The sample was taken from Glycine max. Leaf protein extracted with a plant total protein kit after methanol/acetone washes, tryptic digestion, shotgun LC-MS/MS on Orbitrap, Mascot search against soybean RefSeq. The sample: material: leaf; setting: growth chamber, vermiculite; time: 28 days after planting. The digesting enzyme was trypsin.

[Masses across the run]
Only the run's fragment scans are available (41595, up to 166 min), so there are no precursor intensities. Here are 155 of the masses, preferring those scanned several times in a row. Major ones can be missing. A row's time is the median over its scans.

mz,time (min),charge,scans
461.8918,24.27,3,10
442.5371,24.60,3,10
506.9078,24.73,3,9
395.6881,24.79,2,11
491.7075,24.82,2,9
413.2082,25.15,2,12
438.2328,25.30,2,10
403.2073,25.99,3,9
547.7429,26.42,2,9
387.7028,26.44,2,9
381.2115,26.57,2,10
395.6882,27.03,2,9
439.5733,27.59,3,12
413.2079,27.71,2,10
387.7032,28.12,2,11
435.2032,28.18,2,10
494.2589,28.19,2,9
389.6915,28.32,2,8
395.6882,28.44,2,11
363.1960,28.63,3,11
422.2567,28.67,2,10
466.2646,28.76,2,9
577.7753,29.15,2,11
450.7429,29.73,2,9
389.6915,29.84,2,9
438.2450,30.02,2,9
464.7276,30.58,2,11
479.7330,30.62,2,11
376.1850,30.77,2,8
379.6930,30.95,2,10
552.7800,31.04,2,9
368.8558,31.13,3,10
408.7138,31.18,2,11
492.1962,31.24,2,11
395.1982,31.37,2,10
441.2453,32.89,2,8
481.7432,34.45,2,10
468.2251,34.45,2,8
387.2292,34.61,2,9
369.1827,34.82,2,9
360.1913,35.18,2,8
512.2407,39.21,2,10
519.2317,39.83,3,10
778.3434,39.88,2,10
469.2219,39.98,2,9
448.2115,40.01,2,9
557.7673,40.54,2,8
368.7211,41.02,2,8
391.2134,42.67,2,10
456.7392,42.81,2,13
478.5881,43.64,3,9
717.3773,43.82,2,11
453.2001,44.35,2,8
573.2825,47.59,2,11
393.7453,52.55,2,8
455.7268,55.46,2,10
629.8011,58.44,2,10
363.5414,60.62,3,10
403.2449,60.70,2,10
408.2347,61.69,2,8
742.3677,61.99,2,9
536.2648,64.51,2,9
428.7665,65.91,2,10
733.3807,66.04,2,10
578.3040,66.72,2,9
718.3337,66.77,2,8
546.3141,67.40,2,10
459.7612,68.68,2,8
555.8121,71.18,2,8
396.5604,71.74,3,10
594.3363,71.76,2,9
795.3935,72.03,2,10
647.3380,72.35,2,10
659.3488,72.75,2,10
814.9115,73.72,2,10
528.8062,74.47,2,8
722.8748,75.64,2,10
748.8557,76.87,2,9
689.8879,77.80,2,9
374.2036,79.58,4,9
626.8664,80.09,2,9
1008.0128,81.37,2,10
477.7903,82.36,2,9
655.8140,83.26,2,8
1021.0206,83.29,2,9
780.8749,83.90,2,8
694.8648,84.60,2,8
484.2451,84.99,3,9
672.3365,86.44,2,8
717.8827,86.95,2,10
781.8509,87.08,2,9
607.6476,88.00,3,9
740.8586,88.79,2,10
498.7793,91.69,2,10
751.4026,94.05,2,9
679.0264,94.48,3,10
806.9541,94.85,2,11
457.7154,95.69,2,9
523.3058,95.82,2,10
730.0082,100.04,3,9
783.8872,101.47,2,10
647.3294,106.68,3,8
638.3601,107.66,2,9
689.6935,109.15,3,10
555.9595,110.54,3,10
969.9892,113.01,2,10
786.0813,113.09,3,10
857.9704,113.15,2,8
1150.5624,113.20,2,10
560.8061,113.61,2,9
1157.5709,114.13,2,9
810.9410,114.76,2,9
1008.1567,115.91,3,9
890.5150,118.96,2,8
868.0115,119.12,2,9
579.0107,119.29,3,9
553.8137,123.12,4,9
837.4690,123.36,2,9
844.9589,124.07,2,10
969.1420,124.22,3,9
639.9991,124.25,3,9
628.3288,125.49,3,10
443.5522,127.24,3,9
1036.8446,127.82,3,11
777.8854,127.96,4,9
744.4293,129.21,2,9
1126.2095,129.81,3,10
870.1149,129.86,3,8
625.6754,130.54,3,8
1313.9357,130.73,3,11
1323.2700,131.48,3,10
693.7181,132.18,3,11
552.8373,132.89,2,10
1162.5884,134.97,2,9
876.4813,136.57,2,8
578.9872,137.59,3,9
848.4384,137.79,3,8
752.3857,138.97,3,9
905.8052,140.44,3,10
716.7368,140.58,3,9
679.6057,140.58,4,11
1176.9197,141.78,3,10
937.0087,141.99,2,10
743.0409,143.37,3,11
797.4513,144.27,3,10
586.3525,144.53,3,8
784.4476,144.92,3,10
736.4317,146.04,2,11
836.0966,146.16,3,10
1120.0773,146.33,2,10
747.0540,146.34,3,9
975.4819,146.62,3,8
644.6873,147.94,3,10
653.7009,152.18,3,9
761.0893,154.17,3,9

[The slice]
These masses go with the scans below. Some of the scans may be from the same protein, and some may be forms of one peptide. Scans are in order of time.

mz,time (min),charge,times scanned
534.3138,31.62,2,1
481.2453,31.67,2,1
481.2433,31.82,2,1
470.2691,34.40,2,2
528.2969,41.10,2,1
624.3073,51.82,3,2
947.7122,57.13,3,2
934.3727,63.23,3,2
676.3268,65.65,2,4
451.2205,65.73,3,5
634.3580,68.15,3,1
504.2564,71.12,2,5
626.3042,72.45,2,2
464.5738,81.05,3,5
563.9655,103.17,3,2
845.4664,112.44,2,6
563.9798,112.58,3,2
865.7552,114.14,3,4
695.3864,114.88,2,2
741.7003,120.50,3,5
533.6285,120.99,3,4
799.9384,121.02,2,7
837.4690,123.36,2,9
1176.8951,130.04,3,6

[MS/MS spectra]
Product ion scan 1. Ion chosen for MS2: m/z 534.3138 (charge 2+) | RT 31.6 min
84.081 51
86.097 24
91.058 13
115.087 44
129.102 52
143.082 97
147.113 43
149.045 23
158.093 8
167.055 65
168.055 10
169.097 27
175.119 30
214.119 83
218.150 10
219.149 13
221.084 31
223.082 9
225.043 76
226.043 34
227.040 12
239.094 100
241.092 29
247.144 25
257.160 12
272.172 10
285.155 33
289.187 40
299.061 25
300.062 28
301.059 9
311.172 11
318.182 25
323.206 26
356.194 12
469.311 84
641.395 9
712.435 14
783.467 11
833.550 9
Ion assignments: y1 +K 147.11, y4 +PPK 469.31, y6 +TA 641.40, y7 +A 712.44, y8 +A 783.47, b2 +AA 143.08, b3 +A 214.12, b4 +A 285.16, b5 +A 356.19, y1-H2O 129.10, a2 115.09, a4 257.16, PPK internal 323.21, immonium K-NH3 84.08
Putative peptide: AAAAAATAPPKK [99%]
Protein: Hyaluronan/mRNA-binding protein domain-containing protein (LOC100791259, I1JMQ3)

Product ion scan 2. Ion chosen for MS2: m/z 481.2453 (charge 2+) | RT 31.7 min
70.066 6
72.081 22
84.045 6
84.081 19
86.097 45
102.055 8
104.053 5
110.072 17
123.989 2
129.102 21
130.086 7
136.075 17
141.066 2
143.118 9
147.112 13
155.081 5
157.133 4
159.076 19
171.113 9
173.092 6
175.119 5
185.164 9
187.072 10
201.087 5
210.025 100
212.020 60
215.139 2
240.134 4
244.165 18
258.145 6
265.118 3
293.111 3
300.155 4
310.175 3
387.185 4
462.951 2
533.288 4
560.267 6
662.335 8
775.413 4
Ion assignments: y1 +K 147.11, y4 +KEE 533.29, y5 +E 662.34, y6 +L 775.41, b2 +DA 187.07, b3 +L 300.16, y1-H2O 129.10, y1-NH3 130.09, y2-H2O 258.15, y3-H2O 387.19, a2 159.08, immonium E-H2O 84.05, immonium K-NH3 84.08, immonium L/I 86.10, immonium E 102.06
Putative peptide: DALEKEEK [99%]
Protein: Hyaluronan/mRNA-binding protein domain-containing protein (LOC100791259, I1JMQ3)

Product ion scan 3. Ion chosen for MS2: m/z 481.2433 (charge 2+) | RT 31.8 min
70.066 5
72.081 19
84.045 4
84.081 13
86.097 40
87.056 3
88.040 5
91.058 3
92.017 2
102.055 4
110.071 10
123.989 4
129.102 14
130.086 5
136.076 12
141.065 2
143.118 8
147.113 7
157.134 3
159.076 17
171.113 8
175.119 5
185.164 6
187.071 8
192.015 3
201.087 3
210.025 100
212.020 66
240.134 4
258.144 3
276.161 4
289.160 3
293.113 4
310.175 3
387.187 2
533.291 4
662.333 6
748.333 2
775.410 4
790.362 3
Same precursor as scan 2 and at about the same time. Recurring here: scan 2's b2, y1, y4, y5 and y6.
Ion assignments: y1 +K 147.11, y4 +KEE 533.29, y5 +E 662.33, y6 +L 775.41, b2 +DA 187.07, y1-H2O 129.10, y1-NH3 130.09, y2-H2O 258.14, y3-H2O 387.19, a1 88.04, a2 159.08, immonium E-H2O 84.05, immonium K-NH3 84.08, immonium L/I 86.10, immonium E 102.06
Putative peptide: DALEKEEK [99%]
Protein: Hyaluronan/mRNA-binding protein domain-containing protein (LOC100791259, I1JMQ3)

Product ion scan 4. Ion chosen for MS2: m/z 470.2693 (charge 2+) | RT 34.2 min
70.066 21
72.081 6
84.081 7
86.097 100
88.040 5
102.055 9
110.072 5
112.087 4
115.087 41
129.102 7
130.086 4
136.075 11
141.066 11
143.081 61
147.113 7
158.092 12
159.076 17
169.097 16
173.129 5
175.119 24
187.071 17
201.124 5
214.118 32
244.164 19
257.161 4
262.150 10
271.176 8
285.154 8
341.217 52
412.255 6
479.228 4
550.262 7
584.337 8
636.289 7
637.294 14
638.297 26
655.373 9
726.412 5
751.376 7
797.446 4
Relative to scan 1, this peptide measures about 128.09 Da lighter. Shared peaks include scan 1's b2, b3, b4 and y1. Moved by the same mass: that scan's y4 to 341.22 (y3 here), y7 to 584.34 (y6 here), y8 to 655.37 (y7 here).
Ion assignments: y1 +K 147.11, y2 +P 244.16, y3 +P 341.22, y4 +A 412.26, y6 +AT 584.34, y7 +A 655.37, y8 +A 726.41, y9 +A 797.45, b2 +AA 143.08, b3 +A 214.12, b4 +A 285.15, y1-H2O 129.10, y1-NH3 130.09, a2 115.09, a4 257.16, AP internal 169.10, immonium P 70.07, immonium K-NH3 84.08
Putative peptide: AAAAAATAPPK [90%]
Protein: Hyaluronan/mRNA-binding protein domain-containing protein (LOC100791259, I1JMQ3)

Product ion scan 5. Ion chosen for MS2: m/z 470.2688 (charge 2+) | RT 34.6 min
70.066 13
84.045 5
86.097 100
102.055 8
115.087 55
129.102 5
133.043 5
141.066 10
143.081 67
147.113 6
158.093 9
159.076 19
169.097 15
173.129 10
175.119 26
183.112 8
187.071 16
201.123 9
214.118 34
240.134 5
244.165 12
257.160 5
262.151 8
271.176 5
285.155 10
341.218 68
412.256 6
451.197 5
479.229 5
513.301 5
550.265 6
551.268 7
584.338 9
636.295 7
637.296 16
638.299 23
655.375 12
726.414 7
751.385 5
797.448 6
The same precursor as scan 4 and at about the same time. The peaks in common include scan 4's y1, y2, y3, y4, y6, y7, y8 and y9.
Ion assignments: y1 +K 147.11, y2 +P 244.17, y3 +P 341.22, y4 +A 412.26, y5 +T 513.30, y6 +A 584.34, y7 +A 655.38, y8 +A 726.41, y9 +A 797.45, b2 +AA 143.08, b3 +A 214.12, b4 +A 285.16, y1-H2O 129.10, a2 115.09, a4 257.16, AP internal 169.10, immonium P 70.07
Putative peptide: AAAAAATAPPK [99%]
Protein: Hyaluronan/mRNA-binding protein domain-containing protein (LOC100791259, I1JMQ3)

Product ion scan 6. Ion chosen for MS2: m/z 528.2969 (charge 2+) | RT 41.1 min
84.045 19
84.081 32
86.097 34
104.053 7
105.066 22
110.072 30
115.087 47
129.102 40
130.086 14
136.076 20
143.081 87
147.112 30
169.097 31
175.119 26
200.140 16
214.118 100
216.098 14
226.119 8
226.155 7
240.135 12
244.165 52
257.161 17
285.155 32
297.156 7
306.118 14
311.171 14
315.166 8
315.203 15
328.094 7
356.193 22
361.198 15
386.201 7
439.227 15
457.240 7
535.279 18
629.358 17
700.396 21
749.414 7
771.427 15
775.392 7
Ion assignments: y1 +K 147.11, y2 +P 244.17, y3 +A 315.20, y7 629.36, y8 +A 700.40, y9 +A 771.43, b2 +AA 143.08, b3 +A 214.12, b4 +A 285.16, b5 +A 356.19, y1-H2O 129.10, y1-NH3 130.09, y2-H2O 226.16, a2 115.09, a4 257.16, AP internal 169.10, AAP internal 240.14, AAAT internal 315.17, immonium K-NH3 84.08
Putative peptide: AAAAAAAATAAPK [99%]
Protein: a variant or close relative of Hyaluronan/mRNA-binding protein domain-containing protein (LOC100791259, I1JMQ3)

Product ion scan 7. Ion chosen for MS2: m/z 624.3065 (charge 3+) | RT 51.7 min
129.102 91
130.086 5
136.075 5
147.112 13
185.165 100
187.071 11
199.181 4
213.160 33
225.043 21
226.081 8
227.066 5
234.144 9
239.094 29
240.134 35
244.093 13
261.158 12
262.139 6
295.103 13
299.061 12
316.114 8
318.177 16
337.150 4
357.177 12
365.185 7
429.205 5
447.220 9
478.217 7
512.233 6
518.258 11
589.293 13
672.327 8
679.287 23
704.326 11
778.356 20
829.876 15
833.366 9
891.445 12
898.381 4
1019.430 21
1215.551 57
Ion assignments: y1 +K 147.11, y2 +N 261.16, y3 +G 318.18, y4 +E 447.22, y5 +A 518.26, y6 +A 589.29, y7 +D 704.33, y8 +E 833.37, y10 +GE 1019.43, y12 +PV 1215.55, y13^2 +K 672.33, y16^2 +ADE 829.88, b2 +VL 213.16, y1-H2O 129.10, y1-NH3 130.09, y4-H2O 429.21, a2 185.17, AD internal 187.07, ADE internal 316.11, PVGEE internal 512.23
Putative peptide: VLADEKPVGEEDAAEGNK [99%]
Protein: Hyaluronan/mRNA-binding protein domain-containing protein (LOC100791259, I1JMQ3)
Another precursor seems to contribute: QDIIVSNSEDK (2+, m/z 624.31): b2 244.09, y2 262.14, b3 357.18, y4 478.22, y6 679.29, y7 778.36, y8 891.45

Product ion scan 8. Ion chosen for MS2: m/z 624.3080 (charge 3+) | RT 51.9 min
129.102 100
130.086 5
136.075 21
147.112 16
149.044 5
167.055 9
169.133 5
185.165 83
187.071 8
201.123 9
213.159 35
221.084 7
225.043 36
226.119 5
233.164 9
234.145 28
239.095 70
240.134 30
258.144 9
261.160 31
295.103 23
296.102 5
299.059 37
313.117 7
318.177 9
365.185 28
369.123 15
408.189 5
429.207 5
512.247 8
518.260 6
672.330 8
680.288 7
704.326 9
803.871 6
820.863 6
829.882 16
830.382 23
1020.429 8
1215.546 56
Same precursor as scan 7 and at about the same time. Recurring here: scan 7's y1, y2, y3, y5, y7, y12, y13^2 and y16^2.
Ion assignments: y1 +K 147.11, y2 +N 261.16, y3 +G 318.18, y5 +AE 518.26, y7 +DA 704.33, y12 1215.55, y13^2 +K 672.33, y16^2 +ADE 829.88, b2 +VL 213.16, y1-H2O 129.10, y1-NH3 130.09, y4-H2O 429.21, y16-H2O^2 820.86, a2 185.17, y16^2 13C 830.38
Putative peptide: VLADEKPVGEEDAAEGNK [90%]
Protein: Hyaluronan/mRNA-binding protein domain-containing protein (LOC100791259, I1JMQ3)

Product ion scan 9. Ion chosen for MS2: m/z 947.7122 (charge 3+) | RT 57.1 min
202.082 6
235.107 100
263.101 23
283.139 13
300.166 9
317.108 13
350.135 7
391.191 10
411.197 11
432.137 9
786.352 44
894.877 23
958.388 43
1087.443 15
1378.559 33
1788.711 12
Ion assignments: y3 +SER 391.19, y7 786.35, y9 +GD 958.39, y10 +E 1087.44, y13 +GSF 1378.56, y17^2 894.88, b2 +DF 263.10, b3 +S 350.14, a2 235.11, SN internal 202.08, PAN internal 283.14, SND internal 317.11, PANQ internal 411.20, SNDD internal 432.14
Putative peptide: DFSNDDNSSAPANQGSFEGDSGNHSER [90%]
Protein: a variant or close relative of Hyaluronan/mRNA-binding protein domain-containing protein (LOC100791259, I1JMQ3)

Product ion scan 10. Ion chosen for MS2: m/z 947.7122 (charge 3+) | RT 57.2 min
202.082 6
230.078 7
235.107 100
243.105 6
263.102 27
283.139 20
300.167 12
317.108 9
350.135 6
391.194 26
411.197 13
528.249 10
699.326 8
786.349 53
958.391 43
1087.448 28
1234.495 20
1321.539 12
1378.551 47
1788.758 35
The same precursor as scan 9 and at about the same time. The peaks in common include that scan's b2, b3, y3, y7, y9, y10 and y13.
Ion assignments: y3 +SER 391.19, y4 +H 528.25, y6 +GN 699.33, y7 +S 786.35, y9 +GD 958.39, y10 +E 1087.45, y11 +F 1234.50, y12 +S 1321.54, y13 +G 1378.55, y17 1788.76, b2 +DF 263.10, b3 +S 350.14, a2 235.11, SN internal 202.08, ND internal 230.08, PAN internal 283.14, SND internal 317.11, PANQ internal 411.20
Putative peptide: DFSNDDNSSAPANQGSFEGDSGNHSER [90%]
Protein: a variant or close relative of Hyaluronan/mRNA-binding protein domain-containing protein (LOC100791259, I1JMQ3)

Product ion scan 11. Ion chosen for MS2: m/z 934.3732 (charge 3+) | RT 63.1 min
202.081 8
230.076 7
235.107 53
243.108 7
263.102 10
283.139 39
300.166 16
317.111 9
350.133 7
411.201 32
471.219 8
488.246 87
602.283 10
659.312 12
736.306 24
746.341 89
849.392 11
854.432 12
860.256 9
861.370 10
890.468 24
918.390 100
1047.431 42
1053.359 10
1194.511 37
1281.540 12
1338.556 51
Ion assignments: y4 488.25, y5 +N 602.28, y6 +G 659.31, y7 +S 746.34, y8 +D 861.37, y9 +G 918.39, y10 +E 1047.43, y11 +F 1194.51, y12 +S 1281.54, y13 +G 1338.56, b2 +DF 263.10, b3 +S 350.13, y4-NH3 471.22, a2 235.11, SN internal 202.08, ND internal 230.08, NQ internal 243.11, PAN internal 283.14, SND internal 317.11, PANQ internal 411.20
Putative peptide: DFSNDDNSSAPANQGSFEGDSGNPSER [99%]
Protein: Hyaluronan/mRNA-binding protein domain-containing protein (LOC100791259, I1JMQ3)

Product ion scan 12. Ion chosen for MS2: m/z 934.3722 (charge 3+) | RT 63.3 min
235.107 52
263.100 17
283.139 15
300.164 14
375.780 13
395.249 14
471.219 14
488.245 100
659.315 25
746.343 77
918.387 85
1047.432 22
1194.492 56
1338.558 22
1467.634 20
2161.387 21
Same precursor as scan 11 and at about the same time. Recurring here: scan 11's b2, y4, y6, y7, y9, y10, y11 and y13.
Ion assignments: y4 488.25, y6 +GN 659.32, y7 +S 746.34, y9 +GD 918.39, y10 +E 1047.43, y11 +F 1194.49, y13 +GS 1338.56, b2 +DF 263.10, y4-NH3 471.22, a2 235.11, PAN internal 283.14
Putative peptide: DFSNDDNSSAPANQGSFEGDSGNPSER [90%]
Protein: Hyaluronan/mRNA-binding protein domain-containing protein (LOC100791259, I1JMQ3)

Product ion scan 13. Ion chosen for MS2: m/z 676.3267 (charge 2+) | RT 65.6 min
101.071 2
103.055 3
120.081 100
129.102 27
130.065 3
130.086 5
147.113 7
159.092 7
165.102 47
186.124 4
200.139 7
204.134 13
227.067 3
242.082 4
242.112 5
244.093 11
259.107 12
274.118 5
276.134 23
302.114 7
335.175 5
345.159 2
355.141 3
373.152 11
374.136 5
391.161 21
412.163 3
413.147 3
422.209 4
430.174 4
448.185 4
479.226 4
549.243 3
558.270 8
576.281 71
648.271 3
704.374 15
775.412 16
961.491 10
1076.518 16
Ion assignments: y1 +K 147.11, y2 +G 204.13, y3 +M 335.18, y4 +S 422.21, y5 +G 479.23, y6 +P 576.28, y7 +K 704.37, y8 +A 775.41, y9 +W 961.49, y10 +D 1076.52, b2 +FQ 276.13, b3 +D 391.16, b5 +WA 648.27, y1-H2O 129.10, y1-NH3 130.09, y2-H2O 186.12, y6-H2O 558.27, b2-NH3 259.11, b3-H2O 373.15, b3-NH3 374.14, AK internal 200.14, PGS internal 242.11, QD internal 244.09, DW-CO internal 274.12, DW internal 302.11, QDW internal 430.17, immonium Q 101.07, immonium F 120.08, immonium W 159.09
Putative peptide: FQDWAKPGSMGK [99%]
Protein: Chlorophyll a-b binding protein, chloroplastic (LOC100784090, I1M657)

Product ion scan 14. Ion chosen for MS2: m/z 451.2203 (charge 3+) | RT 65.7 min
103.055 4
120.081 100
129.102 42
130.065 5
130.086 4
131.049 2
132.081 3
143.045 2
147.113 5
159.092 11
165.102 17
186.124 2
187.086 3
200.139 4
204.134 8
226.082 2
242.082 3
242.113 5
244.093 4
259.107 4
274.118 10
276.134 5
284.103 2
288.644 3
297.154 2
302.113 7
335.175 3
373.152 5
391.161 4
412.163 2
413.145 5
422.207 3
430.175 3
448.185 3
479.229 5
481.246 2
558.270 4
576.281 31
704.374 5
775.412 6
Same neutral mass as scan 13, in a different charge state and at about the same time. Recurring here: that scan's y1, y2, y3, y4, y5, y6, y7 and y8.
Ion assignments: y1 +K 147.11, y2 +G 204.13, y3 +M 335.18, y4 +S 422.21, y5 +G 479.23, y6 +P 576.28, y6^2 288.64, y7 +K 704.37, y8 +A 775.41, y9^2 +W 481.25, b2 +FQ 276.13, b3 +D 391.16, y1-H2O 129.10, y1-NH3 130.09, y2-H2O 186.12, y6-H2O 558.27, b2-NH3 259.11, b3-H2O 373.15, AK internal 200.14, PGS internal 242.11, QD internal 244.09, DW-CO internal 274.12, DW internal 302.11, QDW internal 430.18, immonium F 120.08, immonium W 159.09
Putative peptide: FQDWAKPGSMGK [99%]
Protein: Chlorophyll a-b binding protein, chloroplastic (LOC100784090, I1M657)

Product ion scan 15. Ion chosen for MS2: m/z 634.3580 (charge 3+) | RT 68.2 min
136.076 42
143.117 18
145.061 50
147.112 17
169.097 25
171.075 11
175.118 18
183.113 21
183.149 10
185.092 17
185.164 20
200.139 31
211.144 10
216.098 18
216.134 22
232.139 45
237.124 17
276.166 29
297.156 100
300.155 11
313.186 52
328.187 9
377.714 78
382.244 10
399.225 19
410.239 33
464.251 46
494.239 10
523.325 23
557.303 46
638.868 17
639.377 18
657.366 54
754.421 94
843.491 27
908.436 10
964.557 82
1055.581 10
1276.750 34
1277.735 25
Ion assignments: y1 +R 175.12, y6 657.37, y7 +P 754.42, y7^2 377.71, y9 +PL 964.56, y12^2 +PSK 638.87, y16^2 843.49, b2 +SG 145.06, b3 +A 216.10, b6-H2O 494.24, PAQ internal 297.16, AQL internal 313.19, PAQL internal 410.24, PSKPL internal 523.33
Putative peptide: SGAPAQLPSKPLPPSQAVR [90%]
Protein: Hyaluronan/mRNA-binding protein domain-containing protein (LOC100791259, I1JMQ3)

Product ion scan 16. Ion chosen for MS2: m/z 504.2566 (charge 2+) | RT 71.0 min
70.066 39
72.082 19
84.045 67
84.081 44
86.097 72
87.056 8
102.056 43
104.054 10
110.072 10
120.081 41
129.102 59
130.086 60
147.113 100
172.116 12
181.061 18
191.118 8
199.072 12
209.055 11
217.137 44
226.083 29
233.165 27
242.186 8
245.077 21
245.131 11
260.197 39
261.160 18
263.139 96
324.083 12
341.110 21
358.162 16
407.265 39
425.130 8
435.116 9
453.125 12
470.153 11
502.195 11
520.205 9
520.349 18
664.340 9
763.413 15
Ion assignments: y1 +K 147.11, y2 +I 260.20, y3 +F 407.27, y4 +I 520.35, y1-H2O 129.10, y1-NH3 130.09, y2-H2O 242.19, b2-H2O 226.08, b3-H2O 341.11, b4-H2O 470.15, a1 102.06, IF-CO internal 233.17, DE internal 245.08, IF internal 261.16, DEI internal 358.16, immonium E-H2O 84.05, immonium K-NH3 84.08, immonium L/I 86.10, immonium N 87.06, immonium F 120.08
Putative peptide: ENDEIFIK [99%]
Protein: Hyaluronan/mRNA-binding protein domain-containing protein (LOC100791259, I1JMQ3)

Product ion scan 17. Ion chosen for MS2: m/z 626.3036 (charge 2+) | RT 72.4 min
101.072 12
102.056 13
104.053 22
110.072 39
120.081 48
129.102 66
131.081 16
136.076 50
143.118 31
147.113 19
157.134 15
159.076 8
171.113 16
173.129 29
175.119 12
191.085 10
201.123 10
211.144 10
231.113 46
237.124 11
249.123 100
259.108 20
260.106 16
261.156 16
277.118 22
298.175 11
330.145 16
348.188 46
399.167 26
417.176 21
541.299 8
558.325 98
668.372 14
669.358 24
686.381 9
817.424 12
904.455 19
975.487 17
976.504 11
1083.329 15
Ion assignments: y1 +K 147.11, y2 +N 261.16, y3 +S 348.19, y5 +PL 558.33, y6 +Q 686.38, y7 +M 817.42, y8 +S 904.46, y9 +A 975.49, b2 +EF 277.12, y1-H2O 129.10, y5-NH3 541.30, y6-H2O 668.37, y6-NH3 669.36, b2-H2O 259.11, b3-H2O 330.15, b4-H2O 417.18, a1 102.06, a2 249.12, AS-CO internal 131.08, AS internal 159.08, LS-CO internal 173.13, LS internal 201.12, PL internal 211.14, MQ internal 260.11, PLS internal 298.18, immonium Q 101.07, immonium M 104.05, immonium F 120.08
Putative peptide: EFASMQPLSNK [99%]
Protein: Hyaluronan/mRNA-binding protein domain-containing protein (LOC100791259, I1JMQ3)

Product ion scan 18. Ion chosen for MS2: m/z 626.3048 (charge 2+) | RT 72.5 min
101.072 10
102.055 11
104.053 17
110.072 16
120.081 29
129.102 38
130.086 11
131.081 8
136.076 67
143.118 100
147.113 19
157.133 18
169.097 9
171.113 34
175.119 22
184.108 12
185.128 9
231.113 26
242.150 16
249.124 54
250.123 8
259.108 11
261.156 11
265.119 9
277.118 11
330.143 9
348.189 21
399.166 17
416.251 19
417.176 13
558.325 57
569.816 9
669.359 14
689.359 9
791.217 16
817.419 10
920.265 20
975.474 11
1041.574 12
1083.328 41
Same precursor as scan 17 and at about the same time. The peaks in common include that scan's b2, y1, y2, y3, y5 and y7.
Ion assignments: y1 +K 147.11, y2 +N 261.16, y3 +S 348.19, y5 +PL 558.33, y7 +MQ 817.42, b2 +EF 277.12, y1-H2O 129.10, y1-NH3 130.09, y6-NH3 669.36, b2-H2O 259.11, b3-H2O 330.14, b4-H2O 417.18, a1 102.06, a2 249.12, immonium Q 101.07, immonium M 104.05, immonium F 120.08
Putative peptide: EFASMQPLSNK [99%]
Protein: Hyaluronan/mRNA-binding protein domain-containing protein (LOC100791259, I1JMQ3)

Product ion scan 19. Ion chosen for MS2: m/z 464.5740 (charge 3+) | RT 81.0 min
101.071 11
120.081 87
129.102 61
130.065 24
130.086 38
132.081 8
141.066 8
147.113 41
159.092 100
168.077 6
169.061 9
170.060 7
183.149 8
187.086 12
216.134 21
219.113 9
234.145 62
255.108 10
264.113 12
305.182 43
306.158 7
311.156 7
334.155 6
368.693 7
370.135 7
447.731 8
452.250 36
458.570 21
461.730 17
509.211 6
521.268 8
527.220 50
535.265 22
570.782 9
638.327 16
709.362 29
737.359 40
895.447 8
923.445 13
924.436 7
Ion assignments: y1 +K 147.11, y2 +S 234.15, y3 +A 305.18, y4 +F 452.25, y5 +W 638.33, y1-H2O 129.10, y1-NH3 130.09, y2-H2O 216.13, y5-NH3^2 311.16, b2-H2O 168.08, b2-NH3 169.06, b3-H2O 255.11, b4-H2O 370.14, b5-NH3 527.22, b5-NH3^2 264.11, b7-NH3 737.36, b7-H2O^2 368.69, b8-NH3 923.45, b8-H2O^2 461.73, b9-H2O^2 535.27, b10-H2O^2 570.78, a1 101.07, p-H2O^3 458.57, FA internal 219.11, WF-CO internal 306.16, WF internal 334.16, immonium F 120.08, immonium W 159.09
Putative peptide: QGSDRPLWFASK [90%]
Protein: Chlorophyll a-b binding protein, chloroplastic (LOC100784090, I1M657)

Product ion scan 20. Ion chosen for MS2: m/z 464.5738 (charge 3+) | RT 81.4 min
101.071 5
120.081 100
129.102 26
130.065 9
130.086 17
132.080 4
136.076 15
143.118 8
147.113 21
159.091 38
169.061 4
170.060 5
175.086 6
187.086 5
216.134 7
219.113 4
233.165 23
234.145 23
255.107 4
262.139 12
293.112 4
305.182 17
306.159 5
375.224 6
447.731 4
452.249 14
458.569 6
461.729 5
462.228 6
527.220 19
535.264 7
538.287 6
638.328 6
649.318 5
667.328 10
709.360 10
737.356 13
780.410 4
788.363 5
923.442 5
Same precursor as scan 19 and at about the same time. Shared peaks include that scan's y1, y2, y3, y4 and y5.
Ion assignments: y1 +K 147.11, y2 +S 234.15, y3 +A 305.18, y4 +F 452.25, y5 +W 638.33, y1-H2O 129.10, y1-NH3 130.09, y2-H2O 216.13, b2-NH3 169.06, b3-H2O 255.11, b5-NH3 527.22, b7-NH3 737.36, b8-NH3 923.44, b8-H2O^2 461.73, b9-H2O^2 535.26, a1 101.07, p-H2O^3 458.57, FA internal 219.11, immonium F 120.08, immonium W 159.09, b8-H2O^2 13C 462.23
Putative peptide: QGSDRPLWFASK [90%]
Protein: Chlorophyll a-b binding protein, chloroplastic (LOC100784090, I1M657)

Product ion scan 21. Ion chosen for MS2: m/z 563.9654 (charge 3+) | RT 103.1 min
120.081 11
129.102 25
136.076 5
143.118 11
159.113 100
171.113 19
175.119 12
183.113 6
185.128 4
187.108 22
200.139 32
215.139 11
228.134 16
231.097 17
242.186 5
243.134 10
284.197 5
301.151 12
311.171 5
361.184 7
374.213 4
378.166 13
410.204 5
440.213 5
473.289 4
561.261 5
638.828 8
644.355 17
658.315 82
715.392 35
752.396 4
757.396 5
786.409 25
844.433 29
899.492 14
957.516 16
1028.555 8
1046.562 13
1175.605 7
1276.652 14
Ion assignments: y1 +R 175.12, y3 +GE 361.18, y5 +AE 561.26, y6 +P 658.32, y7 +K 786.41, y8 +L 899.49, y9 +F 1046.56, y10 +E 1175.61, y11 +T 1276.65, y11^2 638.83, y13^2 +NI 752.40, b2 +SV 187.11, b3 +N 301.15, y9-H2O 1028.56, a2 159.11, NI-CO internal 200.14, IT internal 215.14, NI internal 228.13, TE internal 231.10, LK internal 242.19, TEF internal 378.17, immonium F 120.08
Putative peptide: SVNITEFLKPAEGER [99%]
Protein: Hyaluronan/mRNA-binding protein domain-containing protein (LOC100791259, I1JMQ3)

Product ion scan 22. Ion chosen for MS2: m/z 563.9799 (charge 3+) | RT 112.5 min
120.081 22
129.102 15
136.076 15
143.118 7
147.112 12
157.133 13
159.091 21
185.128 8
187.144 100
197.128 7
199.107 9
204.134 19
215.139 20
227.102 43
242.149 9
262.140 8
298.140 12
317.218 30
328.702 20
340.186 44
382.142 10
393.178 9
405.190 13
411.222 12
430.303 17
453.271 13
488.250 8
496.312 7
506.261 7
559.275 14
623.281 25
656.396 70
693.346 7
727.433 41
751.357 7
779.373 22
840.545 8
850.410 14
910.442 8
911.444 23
Ion assignments: y1 +K 147.11, y2 +G 204.13, y3 +L 317.22, y4 +I 430.30, y6 +PE 656.40, y6^2 328.70, y7 +A 727.43, b3 +YAM[Oxidation] 382.14, b6 +LGA 623.28, b8 +VG 779.37, b9 +A 850.41, y1-H2O 129.10, b5-CH4SO 488.25, LGA internal 242.15, APE internal 298.14, PEI internal 340.19, IAPE internal 411.22, PEIL internal 453.27, immonium Y 136.08
Putative peptide: YAM[Oxidation]LGAVGAIAPEILGK [99%]
Protein: Chlorophyll a-b binding protein, chloroplastic (LOC100784090, I1M657)

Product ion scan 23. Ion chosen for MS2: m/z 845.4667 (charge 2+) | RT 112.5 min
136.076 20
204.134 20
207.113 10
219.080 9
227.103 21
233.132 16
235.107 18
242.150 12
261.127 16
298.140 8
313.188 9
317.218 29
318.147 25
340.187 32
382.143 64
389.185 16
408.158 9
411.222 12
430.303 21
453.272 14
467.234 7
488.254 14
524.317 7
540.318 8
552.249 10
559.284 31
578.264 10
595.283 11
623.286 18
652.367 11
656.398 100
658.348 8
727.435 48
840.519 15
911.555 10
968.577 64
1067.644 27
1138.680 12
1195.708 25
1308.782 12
The same neutral mass as scan 22, at another charge and at about the same time. The peaks in common include scan 22's b3, b6, y2, y3, y4, y6 and y7.
Ion assignments: y2 +GK 204.13, y3 +L 317.22, y4 +I 430.30, y6 +PE 656.40, y7 +A 727.44, y8 +I 840.52, y9 +A 911.56, y10 +G 968.58, y11 +V 1067.64, y12 +A 1138.68, y13 +G 1195.71, y14 +L 1308.78, b2 +YA 235.11, b3 +M[Oxidation] 382.14, b5 +LG 552.25, b6 +A 623.29, b3-CH4SO 318.15, b5-CH4SO 488.25, b6-CH4SO 559.28, a2 207.11, AM[Oxidation] internal 219.08, PE internal 227.10, M[Oxidation]L-CO internal 233.13, LGA internal 242.15, M[Oxidation]L internal 261.13, APE internal 298.14, GAIA internal 313.19, PEI internal 340.19, AM[Oxidation]LG internal 389.19, IAPE internal 411.22, PEIL internal 453.27, immonium Y 136.08
Putative peptide: YAM[Oxidation]LGAVGAIAPEILGK [99%]
Protein: Chlorophyll a-b binding protein, chloroplastic (LOC100784090, I1M657)

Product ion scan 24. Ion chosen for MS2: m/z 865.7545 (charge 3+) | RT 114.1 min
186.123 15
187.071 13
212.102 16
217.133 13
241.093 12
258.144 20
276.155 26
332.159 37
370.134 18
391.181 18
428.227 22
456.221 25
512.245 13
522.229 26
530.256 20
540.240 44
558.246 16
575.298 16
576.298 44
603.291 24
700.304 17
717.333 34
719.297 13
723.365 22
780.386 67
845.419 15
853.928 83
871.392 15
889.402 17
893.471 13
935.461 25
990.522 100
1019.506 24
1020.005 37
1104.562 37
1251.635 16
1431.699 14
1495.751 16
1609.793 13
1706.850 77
Ion assignments: y2 +EK 276.16, y3 +D 391.18, y5 +GK 576.30, y6 +F 723.37, y7 +G 780.39, y8 +L 893.47, y9 +P 990.52, y10 +N 1104.56, y11 +F 1251.64, y13 +PF 1495.75, y15 +GG 1609.79, y16 +P 1706.85, y16^2 853.93, y17^2 +Y 935.46, y19^2 +PA 1019.51, b7 558.25, b10 +PAY 889.40, y2-H2O 258.14, y16-NH3^2 845.42, b7-H2O 540.24, b10-H2O 871.39, a7 530.26, GK internal 186.12, GE internal 187.07, NP internal 212.10, PAY internal 332.16, PGGPF internal 456.22, PFFNP internal 603.29, y19^2 13C 1020.01
Putative peptide: GLGGSGEPAYPGGPFFNPLGFGKDEK [99%]
Protein: Chlorophyll a-b binding protein, chloroplastic (LOC100784090, I1M657)

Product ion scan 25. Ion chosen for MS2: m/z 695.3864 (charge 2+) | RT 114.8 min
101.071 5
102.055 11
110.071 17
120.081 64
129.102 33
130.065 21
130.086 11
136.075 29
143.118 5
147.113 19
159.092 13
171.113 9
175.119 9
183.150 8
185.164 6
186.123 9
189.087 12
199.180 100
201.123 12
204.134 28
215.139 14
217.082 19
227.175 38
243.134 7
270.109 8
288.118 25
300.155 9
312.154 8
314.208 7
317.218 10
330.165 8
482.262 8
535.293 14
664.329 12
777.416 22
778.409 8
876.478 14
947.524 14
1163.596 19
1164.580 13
Ion assignments: y1 +K 147.11, y2 +G 204.13, y3 +I 317.22, y5 +SM 535.29, y6 +E 664.33, y7 +L 777.42, y8 +V 876.48, y9 +A 947.52, y11 +SE 1163.60, b2 +LL 227.18, b3 +S 314.21, y1-H2O 129.10, y1-NH3 130.09, y2-H2O 186.12, a2 199.18, AV-CO internal 143.12, AV internal 171.11, SE-CO internal 189.09, LS internal 201.12, LE-CO internal 215.14, SE internal 217.08, LE internal 243.13, SEA-H2O internal 270.11, SEA internal 288.12, EAV internal 300.16, LSE-H2O internal 312.15, LSE internal 330.17, immonium E 102.06
Putative peptide: LLSEAVLESMIGK [99%]
Protein: Chalcone--flavanone isomerase 2-A (CHI2-A, Q53B74) (or a close relative)

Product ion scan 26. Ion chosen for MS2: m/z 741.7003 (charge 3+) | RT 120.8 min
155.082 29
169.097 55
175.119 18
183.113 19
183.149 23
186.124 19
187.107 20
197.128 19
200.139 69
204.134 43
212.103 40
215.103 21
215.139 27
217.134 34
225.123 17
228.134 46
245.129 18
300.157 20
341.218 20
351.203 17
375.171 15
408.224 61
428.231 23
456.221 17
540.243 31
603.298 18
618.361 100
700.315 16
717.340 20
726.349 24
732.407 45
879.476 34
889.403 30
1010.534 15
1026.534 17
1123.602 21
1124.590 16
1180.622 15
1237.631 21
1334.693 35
Relative to scan 24, this peptide measures about 372.16 Da lighter. Shared peaks include that scan's b10. Moved by the same mass: that scan's y5 to 204.13 (y2 here), y6 to 351.20 (y3 here), y7 to 408.22 (y4 here), y9 to 618.36 (y6 here), y10 to 732.41 (y7 here).
Ion assignments: y2 +GK 204.13, y3 +F 351.20, y4 +G 408.22, y6 +PL 618.36, y7 +N 732.41, y8 +F 879.48, y9 +F 1026.53, y10 +P 1123.60, y11 +G 1180.62, y12 +G 1237.63, y13 +P 1334.69, b3 +GLG 228.13, b9 726.35, b10 +Y 889.40, y2-H2O 186.12, y2-NH3 187.11, b7-H2O 540.24, a3 200.14, PG internal 155.08, PA internal 169.10, NP internal 212.10, PF-CO internal 217.13, PF internal 245.13, PGGPF internal 456.22
Putative peptide: GLGGSGEPAYPGGPFFNPLGFGK [99%]
Protein: Chlorophyll a-b binding protein, chloroplastic (LOC100784090, I1M657)

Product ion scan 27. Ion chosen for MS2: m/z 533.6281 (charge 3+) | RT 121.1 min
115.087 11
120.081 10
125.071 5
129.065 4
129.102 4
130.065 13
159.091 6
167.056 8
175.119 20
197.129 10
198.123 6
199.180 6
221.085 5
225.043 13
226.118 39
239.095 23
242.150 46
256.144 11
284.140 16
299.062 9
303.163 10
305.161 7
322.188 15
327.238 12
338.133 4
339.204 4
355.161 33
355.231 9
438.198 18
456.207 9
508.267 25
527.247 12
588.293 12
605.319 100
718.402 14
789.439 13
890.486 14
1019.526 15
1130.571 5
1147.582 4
Ion assignments: y1 +R 175.12, y2 +F 322.19, y3 +W 508.27, y4 +P 605.32, y4^2 303.16, y5 +L 718.40, y6 +A 789.44, y7 +T 890.49, y8 +E 1019.53, y9 +Q 1147.58, b2 +AG 129.07, b3 +L 242.15, b4 +I 355.23, y2-NH3 305.16, y4-NH3 588.29, y9-NH3 1130.57, a4 327.24, PQ-CO internal 198.12, PQ internal 226.12, PW-CO internal 256.14, PW internal 284.14, IPQ internal 339.20, PQE internal 355.16, PQET internal 456.21, PQETA internal 527.25, immonium F 120.08, immonium W 159.09
Putative peptide: AGLIPQETALPWFR [99%]
Protein: Chlorophyll a-b binding protein, chloroplastic (LOC100784090, I1M657)

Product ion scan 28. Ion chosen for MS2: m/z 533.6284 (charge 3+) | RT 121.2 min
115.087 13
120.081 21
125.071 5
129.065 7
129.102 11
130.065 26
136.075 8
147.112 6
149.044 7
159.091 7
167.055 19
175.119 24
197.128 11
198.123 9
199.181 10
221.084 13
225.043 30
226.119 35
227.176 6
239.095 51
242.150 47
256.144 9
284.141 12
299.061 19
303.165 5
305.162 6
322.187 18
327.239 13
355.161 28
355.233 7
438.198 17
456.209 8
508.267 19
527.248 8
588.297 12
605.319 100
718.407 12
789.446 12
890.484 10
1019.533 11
The same precursor as scan 27 and at about the same time. Shared peaks include scan 27's y2, y3, y4, y4^2, y5, y6, y7 and y8.
Ion assignments: y1 +R 175.12, y2 +F 322.19, y3 +W 508.27, y4 +P 605.32, y4^2 303.17, y5 +L 718.41, y6 +A 789.45, y7 +T 890.48, y8 +E 1019.53, b2 +AG 129.07, b3 +L 242.15, b4 +I 355.23, y2-NH3 305.16, y4-NH3 588.30, a4 327.24, PQ-CO internal 198.12, LI-CO internal 199.18, PQ internal 226.12, LI internal 227.18, PW-CO internal 256.14, PW internal 284.14, PQE internal 355.16, PQET internal 456.21, PQETA internal 527.25, immonium F 120.08, immonium W 159.09
Putative peptide: AGLIPQETALPWFR [99%]
Protein: Chlorophyll a-b binding protein, chloroplastic (LOC100784090, I1M657)

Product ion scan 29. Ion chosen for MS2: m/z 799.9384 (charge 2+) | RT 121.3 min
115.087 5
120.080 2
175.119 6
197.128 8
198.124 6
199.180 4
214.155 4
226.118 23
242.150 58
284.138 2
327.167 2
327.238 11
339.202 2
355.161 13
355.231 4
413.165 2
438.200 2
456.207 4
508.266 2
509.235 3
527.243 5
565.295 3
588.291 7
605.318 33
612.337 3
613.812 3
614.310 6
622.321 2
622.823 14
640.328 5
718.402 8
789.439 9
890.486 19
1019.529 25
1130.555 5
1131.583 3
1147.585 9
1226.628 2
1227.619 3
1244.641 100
Same neutral mass as scan 27, at another charge and at about the same time. The peaks in common include that scan's y1, y3, y4, y5, y6, y7, y8 and y9.
Ion assignments: y1 +R 175.12, y3 +WF 508.27, y4 +P 605.32, y5 +L 718.40, y6 +A 789.44, y7 +T 890.49, y8 +E 1019.53, y9 +Q 1147.59, y10 +P 1244.64, y10^2 622.82, b3 +AGL 242.15, b4 +I 355.23, y4-NH3 588.29, y9-NH3 1130.56, y9-H2O^2 565.30, y10-H2O 1226.63, y10-NH3 1227.62, y10-H2O^2 613.81, y10-NH3^2 614.31, a3 214.16, a4 327.24, PQ-CO internal 198.12, PQ internal 226.12, PW internal 284.14, IPQ internal 339.20, PQE internal 355.16, PQET internal 456.21, PQETA internal 527.24, PQETAL internal 640.33, immonium F 120.08
Putative peptide: AGLIPQETALPWFR [99%]
Protein: Chlorophyll a-b binding protein, chloroplastic (LOC100784090, I1M657)

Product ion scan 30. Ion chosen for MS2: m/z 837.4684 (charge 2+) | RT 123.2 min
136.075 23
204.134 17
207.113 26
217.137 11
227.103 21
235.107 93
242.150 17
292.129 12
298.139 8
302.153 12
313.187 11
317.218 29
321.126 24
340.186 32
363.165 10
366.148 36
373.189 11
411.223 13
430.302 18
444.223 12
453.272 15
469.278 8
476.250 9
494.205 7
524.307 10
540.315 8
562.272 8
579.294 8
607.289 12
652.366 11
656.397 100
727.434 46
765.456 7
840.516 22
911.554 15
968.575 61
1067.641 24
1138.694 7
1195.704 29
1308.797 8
Against scan 22, this peptide measures about 16.00 Da lighter. Recurring here: scan 22's y2, y3, y4, y6 and y7. Moved by the same mass: that scan's b3 to 366.15, b6 to 607.29.
Ion assignments: y2 +GK 204.13, y3 +L 317.22, y4 +I 430.30, y6 +PE 656.40, y7 +A 727.43, y8 +I 840.52, y9 +A 911.55, y10 +G 968.58, y11 +V 1067.64, y13 +GA 1195.70, y14 +L 1308.80, b2 +YA 235.11, b3 +M 366.15, b6 +LGA 607.29, a2 207.11, a6 579.29, PE internal 227.10, LGA internal 242.15, APE internal 298.14, MLG internal 302.15, GAIA internal 313.19, PEI internal 340.19, AMLG internal 373.19, IAPE internal 411.22, PEIL internal 453.27, immonium Y 136.08
Putative peptide: YAMLGAVGAIAPEILGK [99%]
Protein: Chlorophyll a-b binding protein, chloroplastic (LOC100784090, I1M657)

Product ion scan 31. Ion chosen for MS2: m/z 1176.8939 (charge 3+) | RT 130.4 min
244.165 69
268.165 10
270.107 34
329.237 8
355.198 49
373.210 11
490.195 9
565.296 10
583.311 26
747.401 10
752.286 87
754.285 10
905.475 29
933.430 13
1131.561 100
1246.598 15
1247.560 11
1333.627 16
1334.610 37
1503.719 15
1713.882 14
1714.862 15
Ion assignments: y2 +PK 244.17, y3 +E 373.21, y7 747.40, y9 +GT 905.48, y11 +PE 1131.56, y12 +D 1246.60, y15 +GLS 1503.72, y17 +PL 1713.88, b13 1333.63, y3-H2O 355.20, b9-H2O 933.43, LPG internal 268.17, PGD internal 270.11, PGDYG internal 490.20, PLGLSD internal 583.31
Putative peptide: QSLSYLDGSLPGDYGFDPLGLSDPEGTGGFIEPK [90%]
Protein: Chlorophyll a-b binding protein, chloroplastic (LOC100784090, I1M657)

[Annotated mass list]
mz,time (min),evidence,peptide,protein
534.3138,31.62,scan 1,AAAAAATAPPKK,Hyaluronan/mRNA-binding protein domain-containing protein (I1JMQ3)
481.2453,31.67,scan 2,DALEKEEK,Hyaluronan/mRNA-binding protein domain-containing protein (I1JMQ3)
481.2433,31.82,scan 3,DALEKEEK,Hyaluronan/mRNA-binding protein domain-containing protein (I1JMQ3)
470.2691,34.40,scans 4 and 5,AAAAAATAPPK,Hyaluronan/mRNA-binding protein domain-containing protein (I1JMQ3)
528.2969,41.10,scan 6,AAAAAAAATAAPK,a variant or close relative of Hyaluronan/mRNA-binding protein domain-containing protein (I1JMQ3)
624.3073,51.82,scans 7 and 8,VLADEKPVGEEDAAEGNK,Hyaluronan/mRNA-binding protein domain-containing protein (I1JMQ3)
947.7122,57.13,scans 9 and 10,DFSNDDNSSAPANQGSFEGDSGNHSER,a variant or close relative of Hyaluronan/mRNA-binding protein domain-containing protein (I1JMQ3)
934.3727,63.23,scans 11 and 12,DFSNDDNSSAPANQGSFEGDSGNPSER,Hyaluronan/mRNA-binding protein domain-containing protein (I1JMQ3)
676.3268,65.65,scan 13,FQDWAKPGSMGK,"Chlorophyll a-b binding protein, chloroplastic (I1M657)"
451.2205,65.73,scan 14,FQDWAKPGSMGK,"Chlorophyll a-b binding protein, chloroplastic (I1M657)"
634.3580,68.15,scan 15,SGAPAQLPSKPLPPSQAVR,Hyaluronan/mRNA-binding protein domain-containing protein (I1JMQ3)
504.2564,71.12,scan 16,ENDEIFIK,Hyaluronan/mRNA-binding protein domain-containing protein (I1JMQ3)
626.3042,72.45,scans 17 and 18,EFASMQPLSNK,Hyaluronan/mRNA-binding protein domain-containing protein (I1JMQ3)
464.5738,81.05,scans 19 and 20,QGSDRPLWFASK,"Chlorophyll a-b binding protein, chloroplastic (I1M657)"
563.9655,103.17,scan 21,SVNITEFLKPAEGER,Hyaluronan/mRNA-binding protein domain-containing protein (I1JMQ3)
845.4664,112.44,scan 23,YAM[Oxidation]LGAVGAIAPEILGK,"Chlorophyll a-b binding protein, chloroplastic (I1M657)"
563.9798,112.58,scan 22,YAM[Oxidation]LGAVGAIAPEILGK,"Chlorophyll a-b binding protein, chloroplastic (I1M657)"
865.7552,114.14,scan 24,GLGGSGEPAYPGGPFFNPLGFGKDEK,"Chlorophyll a-b binding protein, chloroplastic (I1M657)"
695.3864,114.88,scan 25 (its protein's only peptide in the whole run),LLSEAVLESMIGK,CHI2-A (or a close relative) (rests on one peptide)
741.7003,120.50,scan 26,GLGGSGEPAYPGGPFFNPLGFGK,"Chlorophyll a-b binding protein, chloroplastic (I1M657)"
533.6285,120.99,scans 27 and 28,AGLIPQETALPWFR,"Chlorophyll a-b binding protein, chloroplastic (I1M657)"
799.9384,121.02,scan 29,AGLIPQETALPWFR,"Chlorophyll a-b binding protein, chloroplastic (I1M657)"
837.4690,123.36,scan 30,YAMLGAVGAIAPEILGK,"Chlorophyll a-b binding protein, chloroplastic (I1M657)"
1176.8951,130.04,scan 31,QSLSYLDGSLPGDYGFDPLGLSDPEGTGGFIEPK,"Chlorophyll a-b binding protein, chloroplastic (I1M657)"

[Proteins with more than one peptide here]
- Scans 1, 2, 3, 4, 5, 6, 7, 8, 9, 10, 11, 12, 15, 16, 17, 18 and 21: 11 peptides of Hyaluronan/mRNA-binding protein domain-containing protein (LOC100791259, I1JMQ3) or of its close relatives.
- Scans 13, 14, 19, 20, 22, 23, 24, 26, 27, 28, 29, 30 and 31: 7 peptides of Chlorophyll a-b binding protein, chloroplastic (LOC100784090, I1M657). These scans cover residues 52-97, 109-139, 174-185 and 194-219 of its 276 residues.